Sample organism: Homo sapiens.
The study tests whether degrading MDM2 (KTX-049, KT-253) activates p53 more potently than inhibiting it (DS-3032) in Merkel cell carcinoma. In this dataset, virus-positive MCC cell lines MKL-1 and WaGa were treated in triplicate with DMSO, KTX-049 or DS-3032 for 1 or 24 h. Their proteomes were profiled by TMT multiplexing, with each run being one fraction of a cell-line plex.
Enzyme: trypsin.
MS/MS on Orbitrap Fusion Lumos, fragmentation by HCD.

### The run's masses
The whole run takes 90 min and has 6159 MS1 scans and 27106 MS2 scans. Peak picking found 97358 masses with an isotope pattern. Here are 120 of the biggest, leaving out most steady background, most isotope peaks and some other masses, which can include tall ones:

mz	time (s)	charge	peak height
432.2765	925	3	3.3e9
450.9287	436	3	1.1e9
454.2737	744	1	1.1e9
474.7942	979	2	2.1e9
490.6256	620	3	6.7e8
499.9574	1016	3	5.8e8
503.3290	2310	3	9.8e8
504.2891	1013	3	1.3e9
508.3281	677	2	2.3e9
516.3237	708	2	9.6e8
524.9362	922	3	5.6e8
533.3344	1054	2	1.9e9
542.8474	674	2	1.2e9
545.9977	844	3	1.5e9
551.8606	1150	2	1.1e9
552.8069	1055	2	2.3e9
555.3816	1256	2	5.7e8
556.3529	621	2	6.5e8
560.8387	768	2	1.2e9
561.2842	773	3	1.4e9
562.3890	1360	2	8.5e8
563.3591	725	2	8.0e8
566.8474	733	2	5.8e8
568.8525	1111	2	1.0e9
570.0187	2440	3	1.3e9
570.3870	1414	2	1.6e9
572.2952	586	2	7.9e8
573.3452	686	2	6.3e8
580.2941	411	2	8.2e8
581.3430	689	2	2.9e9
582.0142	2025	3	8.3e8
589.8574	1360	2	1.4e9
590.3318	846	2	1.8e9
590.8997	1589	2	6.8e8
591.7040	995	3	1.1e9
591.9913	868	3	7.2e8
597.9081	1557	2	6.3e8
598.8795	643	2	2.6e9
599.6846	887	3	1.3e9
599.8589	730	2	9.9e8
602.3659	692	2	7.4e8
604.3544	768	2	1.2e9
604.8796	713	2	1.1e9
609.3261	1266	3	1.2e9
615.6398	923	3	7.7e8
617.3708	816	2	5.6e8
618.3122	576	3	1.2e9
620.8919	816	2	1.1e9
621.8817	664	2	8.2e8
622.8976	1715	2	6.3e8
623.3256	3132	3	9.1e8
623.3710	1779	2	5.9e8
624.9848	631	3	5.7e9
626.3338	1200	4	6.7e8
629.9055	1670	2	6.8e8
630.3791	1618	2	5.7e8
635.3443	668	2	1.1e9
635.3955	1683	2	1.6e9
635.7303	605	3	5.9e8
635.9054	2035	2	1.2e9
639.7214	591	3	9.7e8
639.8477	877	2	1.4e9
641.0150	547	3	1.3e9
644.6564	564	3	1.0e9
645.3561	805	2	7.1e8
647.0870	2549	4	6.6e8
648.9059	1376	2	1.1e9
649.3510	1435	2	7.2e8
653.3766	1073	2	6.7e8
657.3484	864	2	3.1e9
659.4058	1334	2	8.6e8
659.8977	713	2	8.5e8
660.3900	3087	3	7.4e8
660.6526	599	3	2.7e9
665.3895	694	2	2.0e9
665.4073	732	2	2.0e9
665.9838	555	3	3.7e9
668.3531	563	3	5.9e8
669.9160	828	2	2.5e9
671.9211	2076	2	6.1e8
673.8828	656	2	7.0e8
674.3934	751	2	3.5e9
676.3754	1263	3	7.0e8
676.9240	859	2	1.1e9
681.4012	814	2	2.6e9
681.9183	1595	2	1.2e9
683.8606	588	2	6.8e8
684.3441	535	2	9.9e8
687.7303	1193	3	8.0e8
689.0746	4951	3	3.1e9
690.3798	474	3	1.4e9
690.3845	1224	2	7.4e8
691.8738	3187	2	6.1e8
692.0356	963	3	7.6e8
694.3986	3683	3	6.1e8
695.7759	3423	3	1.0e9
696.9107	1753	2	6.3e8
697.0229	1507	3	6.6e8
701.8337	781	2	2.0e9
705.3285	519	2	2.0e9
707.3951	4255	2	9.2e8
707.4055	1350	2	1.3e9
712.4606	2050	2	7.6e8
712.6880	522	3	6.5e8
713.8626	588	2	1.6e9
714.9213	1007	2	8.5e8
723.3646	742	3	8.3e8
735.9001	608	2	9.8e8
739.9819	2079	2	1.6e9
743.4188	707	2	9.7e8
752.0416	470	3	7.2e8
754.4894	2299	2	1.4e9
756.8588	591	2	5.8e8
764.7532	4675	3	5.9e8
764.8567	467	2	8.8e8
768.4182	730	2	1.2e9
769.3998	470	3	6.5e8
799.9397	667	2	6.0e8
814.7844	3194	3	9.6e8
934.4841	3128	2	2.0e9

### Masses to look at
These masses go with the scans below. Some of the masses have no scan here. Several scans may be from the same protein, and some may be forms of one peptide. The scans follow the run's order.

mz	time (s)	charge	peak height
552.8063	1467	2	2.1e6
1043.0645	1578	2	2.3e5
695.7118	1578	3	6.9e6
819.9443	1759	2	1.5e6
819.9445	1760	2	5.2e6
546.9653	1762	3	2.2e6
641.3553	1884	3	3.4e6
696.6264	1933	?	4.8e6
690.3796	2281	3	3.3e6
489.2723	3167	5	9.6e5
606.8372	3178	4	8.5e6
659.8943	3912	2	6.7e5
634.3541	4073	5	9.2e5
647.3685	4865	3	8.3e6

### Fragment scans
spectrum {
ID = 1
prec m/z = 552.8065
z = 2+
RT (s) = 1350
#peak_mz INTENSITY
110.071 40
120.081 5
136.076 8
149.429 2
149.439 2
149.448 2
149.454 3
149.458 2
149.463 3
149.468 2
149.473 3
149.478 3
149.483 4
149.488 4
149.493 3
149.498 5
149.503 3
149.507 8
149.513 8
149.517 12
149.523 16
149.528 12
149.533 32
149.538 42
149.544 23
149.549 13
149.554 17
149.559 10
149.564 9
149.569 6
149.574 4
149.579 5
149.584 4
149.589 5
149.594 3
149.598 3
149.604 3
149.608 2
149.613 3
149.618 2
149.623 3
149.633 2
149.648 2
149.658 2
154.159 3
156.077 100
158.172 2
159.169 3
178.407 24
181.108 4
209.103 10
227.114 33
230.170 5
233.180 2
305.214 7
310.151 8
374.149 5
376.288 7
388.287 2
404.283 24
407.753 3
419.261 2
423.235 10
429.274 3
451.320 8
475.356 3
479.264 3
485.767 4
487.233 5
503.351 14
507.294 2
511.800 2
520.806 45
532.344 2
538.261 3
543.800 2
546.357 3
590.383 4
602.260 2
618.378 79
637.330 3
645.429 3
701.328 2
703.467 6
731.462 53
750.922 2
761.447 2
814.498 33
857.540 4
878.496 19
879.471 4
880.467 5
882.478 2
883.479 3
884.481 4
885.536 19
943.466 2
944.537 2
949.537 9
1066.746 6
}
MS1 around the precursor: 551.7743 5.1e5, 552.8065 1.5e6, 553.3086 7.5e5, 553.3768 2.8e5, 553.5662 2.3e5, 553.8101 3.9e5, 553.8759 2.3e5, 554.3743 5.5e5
Candidate peptides:
1) (tmtpro)-VVDLM(ox)AH, probability 0.99
Peak identities:
* 110.071 = immonium H
* 156.077 = y1
* 209.103 = y2-H2O
* 227.114 = y2
* 305.214 = whole tag
* 310.151 = y3-CH4SO
* 374.149 = y3
* 376.288 = a1
* 404.283 = b1
* 423.235 = y4-CH4SO
* 475.356 = a2
* 487.233 = y4
* 503.351 = b2
* 520.806 = parent-CH4SO²⁺
* 538.261 = y5-CH4SO
* 543.800 = parent-H2O²⁺
* 590.383 = a3
* 602.260 = y5
* 618.378 = b3
* 637.330 = y6-CH4SO
* 701.328 = y6
* 703.467 = a4
* 731.462 = b4
* 814.498 = b5-CH4SO
* 878.496 = b5
* 885.536 = b6-CH4SO
* 949.537 = b6

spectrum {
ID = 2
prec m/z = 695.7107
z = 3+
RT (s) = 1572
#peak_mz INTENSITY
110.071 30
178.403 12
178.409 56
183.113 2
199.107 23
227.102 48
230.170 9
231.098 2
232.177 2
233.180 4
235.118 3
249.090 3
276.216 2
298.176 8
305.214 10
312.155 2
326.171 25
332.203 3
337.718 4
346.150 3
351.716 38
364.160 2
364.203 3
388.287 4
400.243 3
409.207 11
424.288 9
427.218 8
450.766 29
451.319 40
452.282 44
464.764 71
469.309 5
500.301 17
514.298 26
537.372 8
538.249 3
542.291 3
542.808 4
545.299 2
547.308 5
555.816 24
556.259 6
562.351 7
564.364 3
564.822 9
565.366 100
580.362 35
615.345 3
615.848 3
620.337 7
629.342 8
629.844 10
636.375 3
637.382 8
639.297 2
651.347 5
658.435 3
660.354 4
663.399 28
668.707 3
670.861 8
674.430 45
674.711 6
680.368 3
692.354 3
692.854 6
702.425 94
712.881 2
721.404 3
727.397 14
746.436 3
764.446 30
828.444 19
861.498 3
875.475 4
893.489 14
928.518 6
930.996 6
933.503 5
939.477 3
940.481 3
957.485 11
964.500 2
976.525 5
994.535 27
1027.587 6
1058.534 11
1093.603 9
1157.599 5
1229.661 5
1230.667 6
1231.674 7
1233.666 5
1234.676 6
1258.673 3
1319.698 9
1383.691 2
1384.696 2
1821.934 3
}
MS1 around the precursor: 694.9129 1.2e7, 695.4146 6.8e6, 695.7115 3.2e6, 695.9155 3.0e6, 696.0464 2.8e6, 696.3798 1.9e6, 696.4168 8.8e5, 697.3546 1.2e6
Candidate peptides:
1) (tmtpro)-FLHPEVTETM(ox)EK(tmtpro), probability 0.99
Peak identities:
* 110.071 = immonium H
* 199.107 = int(PE-CO)
* 227.102 = int(PE)
* 231.098 = int(TE)
* 235.118 = int(HP)
* 249.090 = int(TM(ox))
* 305.214 = whole tag
* 326.171 = int(PEV)
* 332.203 = y3-CH4SO²⁺
* 346.150 = int(HPE-H2O)
* 351.716 = b3²⁺
* 364.160 = int(HPE)
* 364.203 = y3²⁺
* 400.243 = b4²⁺
* 424.288 = a1
* 427.218 = int(PEVT)
* 451.319 = y1
* 452.282 = b1
* 464.764 = b5²⁺
* 514.298 = b6²⁺
* 537.372 = a2
* 555.816 = b7-H2O²⁺
* 556.259 = int(PEVTE)
* 562.351 = y2-H2O
* 564.822 = b7²⁺
* 565.366 = b2
* 580.362 = y2
* 620.337 = b8-H2O²⁺
* 629.342 = b8²⁺
* 629.844 = b8²⁺ iso1
* 660.354 = y9-CH4SO²⁺
* 663.399 = y3-CH4SO
* 670.861 = b9-H2O²⁺
* 674.430 = a3
* 692.354 = y9²⁺
* 702.425 = b3
* 727.397 = y3
* 764.446 = y4-CH4SO
* 828.444 = y4
* 893.489 = y5-CH4SO
* 928.518 = b5
* 939.477 = y5-H2O
* 940.481 = y5-H2O iso1
* 957.485 = y5
* 994.535 = y6-CH4SO
* 1027.587 = b6
* 1058.534 = y6
* 1093.603 = y7-CH4SO
* 1157.599 = y7
* 1319.698 = y9-CH4SO
* 1383.691 = y9
* 1384.696 = y9 iso1

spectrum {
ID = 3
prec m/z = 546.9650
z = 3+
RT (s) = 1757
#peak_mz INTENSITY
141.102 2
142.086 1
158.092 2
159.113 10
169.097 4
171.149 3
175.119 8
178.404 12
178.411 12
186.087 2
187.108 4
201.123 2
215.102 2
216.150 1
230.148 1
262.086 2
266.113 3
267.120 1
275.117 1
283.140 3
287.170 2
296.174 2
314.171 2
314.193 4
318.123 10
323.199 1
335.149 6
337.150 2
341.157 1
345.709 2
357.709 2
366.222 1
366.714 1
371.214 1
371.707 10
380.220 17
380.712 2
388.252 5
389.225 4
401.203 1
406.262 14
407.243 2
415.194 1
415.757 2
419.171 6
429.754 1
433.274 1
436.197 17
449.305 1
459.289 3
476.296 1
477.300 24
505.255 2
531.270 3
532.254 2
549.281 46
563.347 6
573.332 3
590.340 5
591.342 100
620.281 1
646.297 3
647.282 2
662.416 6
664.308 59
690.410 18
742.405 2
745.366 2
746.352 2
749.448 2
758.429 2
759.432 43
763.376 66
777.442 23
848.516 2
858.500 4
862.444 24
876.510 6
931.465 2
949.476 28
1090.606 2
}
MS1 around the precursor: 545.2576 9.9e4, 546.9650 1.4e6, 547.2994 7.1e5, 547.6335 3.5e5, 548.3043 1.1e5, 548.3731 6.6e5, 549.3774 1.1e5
Candidate peptides:
1) (tmtpro)-TANVSVVDLTC(cam)R, probability 0.99
Peak identities:
* 158.092 = y1-NH3
* 159.113 = int(VS-CO)
* 169.097 = int(VS-H2O)
* 175.119 = y1
* 186.087 = int(AN)
* 187.108 = int(VS)
* 215.102 = int(VD)
* 262.086 = int(TC(cam))
* 314.171 = int(VVD)
* 318.123 = y2-NH3
* 335.149 = y2
* 401.203 = int(SVVD)
* 406.262 = b1
* 419.171 = y3-NH3
* 436.197 = y3
* 449.305 = a2
* 459.289 = b2-H2O
* 477.300 = b2
* 531.270 = y4-H2O
* 532.254 = y4-NH3
* 549.281 = y4
* 563.347 = a3
* 573.332 = b3-H2O
* 591.342 = b3
* 646.297 = y5-H2O
* 647.282 = y5-NH3
* 662.416 = a4
* 664.308 = y5
* 690.410 = b4
* 745.366 = y6-H2O
* 746.352 = y6-NH3
* 749.448 = a5
* 759.432 = b5-H2O
* 763.376 = y6
* 777.442 = b5
* 848.516 = a6
* 858.500 = b6-H2O
* 862.444 = y7
* 876.510 = b6
* 931.465 = y8-H2O
* 949.476 = y8
* 1090.606 = b8

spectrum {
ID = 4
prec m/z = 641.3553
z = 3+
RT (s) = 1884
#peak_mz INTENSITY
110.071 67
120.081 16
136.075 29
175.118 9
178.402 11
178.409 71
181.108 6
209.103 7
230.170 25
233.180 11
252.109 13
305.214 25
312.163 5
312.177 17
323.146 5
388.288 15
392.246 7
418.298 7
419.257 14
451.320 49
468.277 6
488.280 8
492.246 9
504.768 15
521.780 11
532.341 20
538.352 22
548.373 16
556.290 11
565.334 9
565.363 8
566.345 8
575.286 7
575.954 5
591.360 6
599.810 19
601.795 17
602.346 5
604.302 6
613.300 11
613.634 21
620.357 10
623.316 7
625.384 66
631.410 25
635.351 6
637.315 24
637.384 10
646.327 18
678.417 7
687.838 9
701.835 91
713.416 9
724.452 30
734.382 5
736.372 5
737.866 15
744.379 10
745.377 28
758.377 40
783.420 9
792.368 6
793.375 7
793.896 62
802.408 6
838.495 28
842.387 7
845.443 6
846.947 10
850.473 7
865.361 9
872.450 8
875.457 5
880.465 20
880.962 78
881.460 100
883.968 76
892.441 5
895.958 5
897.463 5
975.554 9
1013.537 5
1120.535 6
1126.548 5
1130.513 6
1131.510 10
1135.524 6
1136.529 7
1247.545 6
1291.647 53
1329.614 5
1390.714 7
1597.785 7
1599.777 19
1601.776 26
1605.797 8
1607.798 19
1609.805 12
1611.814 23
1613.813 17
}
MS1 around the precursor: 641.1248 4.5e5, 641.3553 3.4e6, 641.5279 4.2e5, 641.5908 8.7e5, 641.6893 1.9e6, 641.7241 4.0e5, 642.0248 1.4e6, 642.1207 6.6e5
Candidate peptides:
1) (tmtpro)-NLVPGESVYGEK(tmtpro) with a sodium ion in place of a proton (+21.982 Da); the site is not settled, probability 0.45
Peak identities:
* 136.075 = immonium Y
* 305.214 = whole tag
* 419.257 = b1
* 451.320 = y1
* 504.768 = y6²⁺
* 532.341 = b2
* 602.346 = y2
* 631.410 = b3
* 635.351 = parent-H2O³⁺
* 646.327 = y9²⁺
* 1291.647 = y9
* 1390.714 = y10

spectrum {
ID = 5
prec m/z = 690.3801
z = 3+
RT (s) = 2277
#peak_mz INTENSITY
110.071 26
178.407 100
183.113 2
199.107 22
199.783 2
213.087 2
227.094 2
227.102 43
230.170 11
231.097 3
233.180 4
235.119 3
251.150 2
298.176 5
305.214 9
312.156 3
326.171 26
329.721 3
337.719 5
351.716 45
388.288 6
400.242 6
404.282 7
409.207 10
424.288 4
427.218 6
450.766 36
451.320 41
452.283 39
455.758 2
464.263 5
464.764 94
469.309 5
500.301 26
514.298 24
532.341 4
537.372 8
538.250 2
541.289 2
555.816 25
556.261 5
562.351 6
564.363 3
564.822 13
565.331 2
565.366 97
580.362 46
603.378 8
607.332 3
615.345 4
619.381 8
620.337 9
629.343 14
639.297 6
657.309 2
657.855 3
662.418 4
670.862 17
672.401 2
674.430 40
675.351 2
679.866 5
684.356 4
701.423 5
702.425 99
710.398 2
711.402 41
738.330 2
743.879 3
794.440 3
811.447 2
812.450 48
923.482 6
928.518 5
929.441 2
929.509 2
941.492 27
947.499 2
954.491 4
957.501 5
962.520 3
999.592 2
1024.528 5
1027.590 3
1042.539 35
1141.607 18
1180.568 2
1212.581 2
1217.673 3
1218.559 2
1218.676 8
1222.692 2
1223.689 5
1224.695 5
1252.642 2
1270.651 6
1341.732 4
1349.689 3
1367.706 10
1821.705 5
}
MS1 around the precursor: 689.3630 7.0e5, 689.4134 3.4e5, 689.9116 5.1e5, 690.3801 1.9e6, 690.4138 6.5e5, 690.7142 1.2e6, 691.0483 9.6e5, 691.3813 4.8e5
Relative to scan 2, the neutral mass is about 15.99 Da lighter. Shared peaks include scan 2's b5, b5²⁺, b6, b6²⁺, b7²⁺, b8²⁺, y1 and y2. Moved by the same mass: scan 2's y3 to 711.402, y4 to 812.450, y5 to 941.492, y6 to 1042.539, y7 to 1141.607.
Candidate peptides:
1) (tmtpro)-FLHPEVTETMEK(tmtpro), probability 0.99
Peak identities:
* 110.071 = immonium H
* 199.107 = int(PE-CO)
* 213.087 = int(TE-H2O)
* 227.102 = int(PE)
* 231.097 = int(TE)
* 235.119 = int(HP)
* 251.150 = int(LH)
* 305.214 = whole tag
* 326.171 = int(PEV)
* 351.716 = b3²⁺
* 400.242 = b4²⁺
* 424.288 = a1
* 427.218 = int(PEVT)
* 451.320 = y1
* 452.283 = b1
* 455.758 = b5-H2O²⁺
* 464.764 = b5²⁺
* 514.298 = b6²⁺
* 537.372 = a2
* 555.816 = b7-H2O²⁺
* 556.261 = int(PEVTE)
* 562.351 = y2-H2O
* 564.822 = b7²⁺
* 565.366 = b2
* 580.362 = y2
* 620.337 = b8-H2O²⁺
* 629.343 = b8²⁺
* 657.309 = int(PEVTET)
* 670.862 = b9-H2O²⁺
* 674.430 = a3
* 675.351 = y9-H2O²⁺
* 679.866 = b9²⁺
* 684.356 = y9²⁺
* 702.425 = b3
* 711.402 = y3
* 743.879 = y10-H2O²⁺
* 794.440 = y4-H2O
* 812.450 = y4
* 923.482 = y5-H2O
* 928.518 = b5
* 941.492 = y5
* 999.592 = a6
* 1024.528 = y6-H2O
* 1027.590 = b6
* 1042.539 = y6
* 1141.607 = y7
* 1252.642 = y8-H2O
* 1270.651 = y8
* 1349.689 = y9-H2O
* 1367.706 = y9

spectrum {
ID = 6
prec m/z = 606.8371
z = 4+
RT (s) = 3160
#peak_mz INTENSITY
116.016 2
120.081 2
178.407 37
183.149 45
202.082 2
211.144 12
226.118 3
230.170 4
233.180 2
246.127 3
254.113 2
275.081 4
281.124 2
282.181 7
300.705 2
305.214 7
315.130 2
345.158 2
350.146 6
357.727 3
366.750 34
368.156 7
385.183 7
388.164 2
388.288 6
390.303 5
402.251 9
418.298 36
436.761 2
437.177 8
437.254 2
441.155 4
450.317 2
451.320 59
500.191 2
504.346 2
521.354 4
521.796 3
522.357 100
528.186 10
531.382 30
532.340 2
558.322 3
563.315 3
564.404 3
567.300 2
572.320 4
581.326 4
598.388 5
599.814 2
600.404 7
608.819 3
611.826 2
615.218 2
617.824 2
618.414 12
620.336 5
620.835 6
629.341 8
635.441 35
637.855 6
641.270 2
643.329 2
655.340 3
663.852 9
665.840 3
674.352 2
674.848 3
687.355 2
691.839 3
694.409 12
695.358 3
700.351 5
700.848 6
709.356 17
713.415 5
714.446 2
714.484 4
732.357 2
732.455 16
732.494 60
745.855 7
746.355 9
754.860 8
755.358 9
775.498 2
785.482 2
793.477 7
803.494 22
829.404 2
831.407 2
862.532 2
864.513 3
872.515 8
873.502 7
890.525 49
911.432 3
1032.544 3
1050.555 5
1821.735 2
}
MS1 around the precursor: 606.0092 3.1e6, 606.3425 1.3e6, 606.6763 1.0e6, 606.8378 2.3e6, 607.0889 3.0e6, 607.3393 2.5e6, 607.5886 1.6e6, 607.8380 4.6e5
Candidate peptides: not identified

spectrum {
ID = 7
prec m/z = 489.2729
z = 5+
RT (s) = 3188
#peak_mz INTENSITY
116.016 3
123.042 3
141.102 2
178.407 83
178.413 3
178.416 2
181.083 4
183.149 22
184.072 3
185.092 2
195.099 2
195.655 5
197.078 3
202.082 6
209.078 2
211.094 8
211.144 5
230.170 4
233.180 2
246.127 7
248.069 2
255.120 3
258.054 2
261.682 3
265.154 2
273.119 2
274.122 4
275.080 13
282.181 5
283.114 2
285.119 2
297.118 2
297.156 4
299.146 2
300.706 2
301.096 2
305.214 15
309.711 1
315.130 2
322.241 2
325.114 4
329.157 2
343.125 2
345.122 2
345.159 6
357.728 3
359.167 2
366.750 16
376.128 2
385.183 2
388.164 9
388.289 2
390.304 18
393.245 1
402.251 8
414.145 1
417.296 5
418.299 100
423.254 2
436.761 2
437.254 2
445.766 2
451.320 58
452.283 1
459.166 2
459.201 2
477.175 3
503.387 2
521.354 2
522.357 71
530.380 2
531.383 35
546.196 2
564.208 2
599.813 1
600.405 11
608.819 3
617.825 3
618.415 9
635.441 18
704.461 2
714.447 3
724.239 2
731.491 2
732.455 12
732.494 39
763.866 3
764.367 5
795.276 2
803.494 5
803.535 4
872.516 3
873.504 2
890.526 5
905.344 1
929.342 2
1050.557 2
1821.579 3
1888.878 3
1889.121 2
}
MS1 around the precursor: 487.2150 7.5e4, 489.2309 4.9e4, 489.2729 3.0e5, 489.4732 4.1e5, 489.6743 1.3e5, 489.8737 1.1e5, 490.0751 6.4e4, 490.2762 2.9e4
Candidate peptides:
1) (tmtpro)-IISNASC(cam)TTNC(cam)LAPLAK(tmtpro), probability 0.99
Peak identities:
* 183.149 = int(PL-CO)
* 184.072 = int(SN-H2O)
* 202.082 = int(SN)
* 211.144 = int(PL)
* 246.127 = int(C(cam)L-CO)
* 248.069 = int(SC(cam))
* 261.682 = y2²⁺
* 273.119 = int(SNA)
* 274.122 = int(C(cam)L)
* 275.080 = int(NC(cam))
* 282.181 = int(LAP)
* 305.214 = whole tag
* 309.711 = y3-NH3²⁺
* 345.159 = int(C(cam)LA)
* 366.750 = y4²⁺
* 376.128 = int(TNC(cam))
* 388.164 = int(NC(cam)L)
* 390.304 = a1
* 418.299 = b1
* 451.320 = y1
* 459.201 = int(NC(cam)LA)
* 477.175 = int(C(cam)TTN)
* 503.387 = a2
* 522.357 = y2
* 531.383 = b2
* 600.405 = b3-H2O
* 618.415 = b3
* 635.441 = y3
* 704.461 = a4
* 714.447 = b4-H2O
* 732.455 = b4
* 732.494 = y4
* 803.494 = b5
* 803.535 = y5
* 872.516 = b6-H2O
* 873.504 = b6-NH3
* 890.526 = b6
* 1050.557 = b7

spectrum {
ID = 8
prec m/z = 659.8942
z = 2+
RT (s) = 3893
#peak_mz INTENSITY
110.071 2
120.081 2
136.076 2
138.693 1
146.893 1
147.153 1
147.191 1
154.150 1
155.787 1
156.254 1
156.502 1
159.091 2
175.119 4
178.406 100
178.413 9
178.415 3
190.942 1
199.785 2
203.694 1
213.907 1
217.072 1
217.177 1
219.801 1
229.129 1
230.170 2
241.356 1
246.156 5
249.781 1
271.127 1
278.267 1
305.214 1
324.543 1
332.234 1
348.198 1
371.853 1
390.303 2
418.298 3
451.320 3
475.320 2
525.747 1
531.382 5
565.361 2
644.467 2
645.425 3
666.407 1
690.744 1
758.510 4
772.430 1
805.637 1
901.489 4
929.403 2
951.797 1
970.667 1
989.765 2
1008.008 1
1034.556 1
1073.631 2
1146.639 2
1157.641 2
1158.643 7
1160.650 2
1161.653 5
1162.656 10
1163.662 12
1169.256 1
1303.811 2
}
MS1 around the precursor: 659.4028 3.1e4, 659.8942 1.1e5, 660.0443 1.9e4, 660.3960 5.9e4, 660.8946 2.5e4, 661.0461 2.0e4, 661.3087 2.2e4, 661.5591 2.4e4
Candidate peptides: no reliable match

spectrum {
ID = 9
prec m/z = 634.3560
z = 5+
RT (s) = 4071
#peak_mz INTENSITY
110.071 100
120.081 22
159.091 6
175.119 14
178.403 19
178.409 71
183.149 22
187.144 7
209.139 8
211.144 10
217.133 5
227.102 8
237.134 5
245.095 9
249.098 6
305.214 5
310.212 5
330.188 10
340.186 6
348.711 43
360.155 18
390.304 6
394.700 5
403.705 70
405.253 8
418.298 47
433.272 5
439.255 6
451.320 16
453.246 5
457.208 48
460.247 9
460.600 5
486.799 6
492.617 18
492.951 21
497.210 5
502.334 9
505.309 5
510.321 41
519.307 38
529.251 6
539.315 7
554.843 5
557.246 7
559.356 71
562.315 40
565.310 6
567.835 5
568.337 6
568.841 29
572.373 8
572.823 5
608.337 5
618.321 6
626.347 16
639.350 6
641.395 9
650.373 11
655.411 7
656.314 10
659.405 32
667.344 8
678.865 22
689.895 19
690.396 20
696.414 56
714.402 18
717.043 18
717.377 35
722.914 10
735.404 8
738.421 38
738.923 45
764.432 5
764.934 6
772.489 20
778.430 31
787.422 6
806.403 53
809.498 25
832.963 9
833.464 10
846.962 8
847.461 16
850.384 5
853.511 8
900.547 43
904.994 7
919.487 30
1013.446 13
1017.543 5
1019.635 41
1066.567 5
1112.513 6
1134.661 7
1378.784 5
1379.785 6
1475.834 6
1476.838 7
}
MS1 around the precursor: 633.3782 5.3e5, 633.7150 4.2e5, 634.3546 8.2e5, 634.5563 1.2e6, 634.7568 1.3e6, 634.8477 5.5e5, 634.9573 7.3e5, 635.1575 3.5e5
Candidate peptides:
1) (tmtpro)-LPGSIQHVYGAQHPPFDPLLHGTLLR, probability 0.99
Peak identities:
* 110.071 = immonium H
* 120.081 = immonium F
* 175.119 = y1
* 183.149 = int(PL-CO)
* 209.139 = int(HV-CO)
* 211.144 = int(PL)
* 237.134 = int(HV)
* 305.214 = whole tag
* 348.711 = y6²⁺
* 360.155 = int(PFD)
* 390.304 = a1
* 405.253 = y7²⁺
* 418.298 = b1
* 439.255 = int(DPLL)
* 457.208 = int(PPFD)
* 492.617 = y13³⁺
* 492.951 = y13³⁺ iso1
* 502.334 = y4
* 510.321 = y9²⁺
* 519.307 = b7²⁺
* 559.356 = y5
* 567.835 = y10²⁺
* 568.337 = y10²⁺ iso1
* 568.841 = b8²⁺
* 572.373 = b3
* 641.395 = b4-H2O
* 650.373 = b9²⁺
* 659.405 = b4
* 667.344 = int(PPFDPL)
* 689.895 = y12²⁺
* 690.396 = y12²⁺ iso1
* 696.414 = y6
* 714.402 = b11²⁺
* 717.043 = b17³⁺
* 717.377 = b17³⁺ iso1
* 738.421 = y13²⁺
* 738.923 = y13²⁺ iso1
* 772.489 = b5
* 778.430 = b12²⁺
* 809.498 = y7
* 846.962 = b13²⁺
* 847.461 = b13²⁺ iso1
* 900.547 = b6
* 1017.543 = b16²⁺
* 1019.635 = y9
* 1134.661 = y10
* 1378.784 = y12
* 1379.785 = y12 iso1
* 1475.834 = y13
* 1476.838 = y13 iso1

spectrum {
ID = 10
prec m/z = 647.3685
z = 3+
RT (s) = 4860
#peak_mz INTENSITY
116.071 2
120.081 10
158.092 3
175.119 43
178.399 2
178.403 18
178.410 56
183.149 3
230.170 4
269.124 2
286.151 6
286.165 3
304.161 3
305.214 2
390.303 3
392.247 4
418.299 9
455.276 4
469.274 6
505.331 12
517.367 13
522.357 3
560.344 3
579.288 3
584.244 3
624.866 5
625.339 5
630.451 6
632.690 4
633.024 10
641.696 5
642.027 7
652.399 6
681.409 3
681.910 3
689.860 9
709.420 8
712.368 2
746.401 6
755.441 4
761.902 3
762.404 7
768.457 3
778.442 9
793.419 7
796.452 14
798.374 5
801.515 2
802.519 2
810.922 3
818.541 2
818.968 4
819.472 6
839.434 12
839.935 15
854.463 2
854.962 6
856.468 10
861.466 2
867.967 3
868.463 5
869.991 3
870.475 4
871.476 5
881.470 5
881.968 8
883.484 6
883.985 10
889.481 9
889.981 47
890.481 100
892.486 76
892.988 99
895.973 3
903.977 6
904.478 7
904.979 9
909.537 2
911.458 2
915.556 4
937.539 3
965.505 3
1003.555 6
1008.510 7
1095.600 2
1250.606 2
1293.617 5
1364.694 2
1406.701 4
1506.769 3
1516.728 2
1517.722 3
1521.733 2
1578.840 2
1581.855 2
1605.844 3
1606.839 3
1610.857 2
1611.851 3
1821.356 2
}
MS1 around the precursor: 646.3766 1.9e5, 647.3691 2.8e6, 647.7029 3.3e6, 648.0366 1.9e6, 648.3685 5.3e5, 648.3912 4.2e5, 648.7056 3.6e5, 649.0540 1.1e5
Candidate peptides: none found

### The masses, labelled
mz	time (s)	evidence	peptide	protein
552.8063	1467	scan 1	(tmtpro)-VVDLM(ox)AH	GAPDH
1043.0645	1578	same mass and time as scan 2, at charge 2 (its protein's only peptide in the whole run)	(tmtpro)-FLHPEVTETM(ox)EK(tmtpro)	UBL4A (rests on one peptide)
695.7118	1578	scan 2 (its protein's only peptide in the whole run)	(tmtpro)-FLHPEVTETM(ox)EK(tmtpro)	UBL4A (rests on one peptide)
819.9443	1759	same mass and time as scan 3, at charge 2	(tmtpro)-TANVSVVDLTC(cam)R	GAPDH
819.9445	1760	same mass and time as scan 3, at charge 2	(tmtpro)-TANVSVVDLTC(cam)R	GAPDH
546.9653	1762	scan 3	(tmtpro)-TANVSVVDLTC(cam)R	GAPDH
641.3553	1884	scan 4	(tmtpro)-NLVPGESVYGEK(tmtpro) + a sodium ion in place of a proton (+21.982 Da) (site open) (only a guess)	FBL, if the peptide is right
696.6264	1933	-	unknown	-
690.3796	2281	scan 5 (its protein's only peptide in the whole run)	(tmtpro)-FLHPEVTETMEK(tmtpro)	UBL4A (rests on one peptide)
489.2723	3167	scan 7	(tmtpro)-IISNASC(cam)TTNC(cam)LAPLAK(tmtpro)	GAPDH
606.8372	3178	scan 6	unknown	-
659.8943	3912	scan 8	unknown	-
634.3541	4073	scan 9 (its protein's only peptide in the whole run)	(tmtpro)-LPGSIQHVYGAQHPPFDPLLHGTLLR	TBC1D22A (rests on one peptide)
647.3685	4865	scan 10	unknown	-

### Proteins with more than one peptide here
- Scans 1, 3 and 7: 3 peptides of Glyceraldehyde-3-phosphate dehydrogenase (GAPDH, P04406). These scans cover residues 146-162, 237-248 and 324-330 of its 335 residues.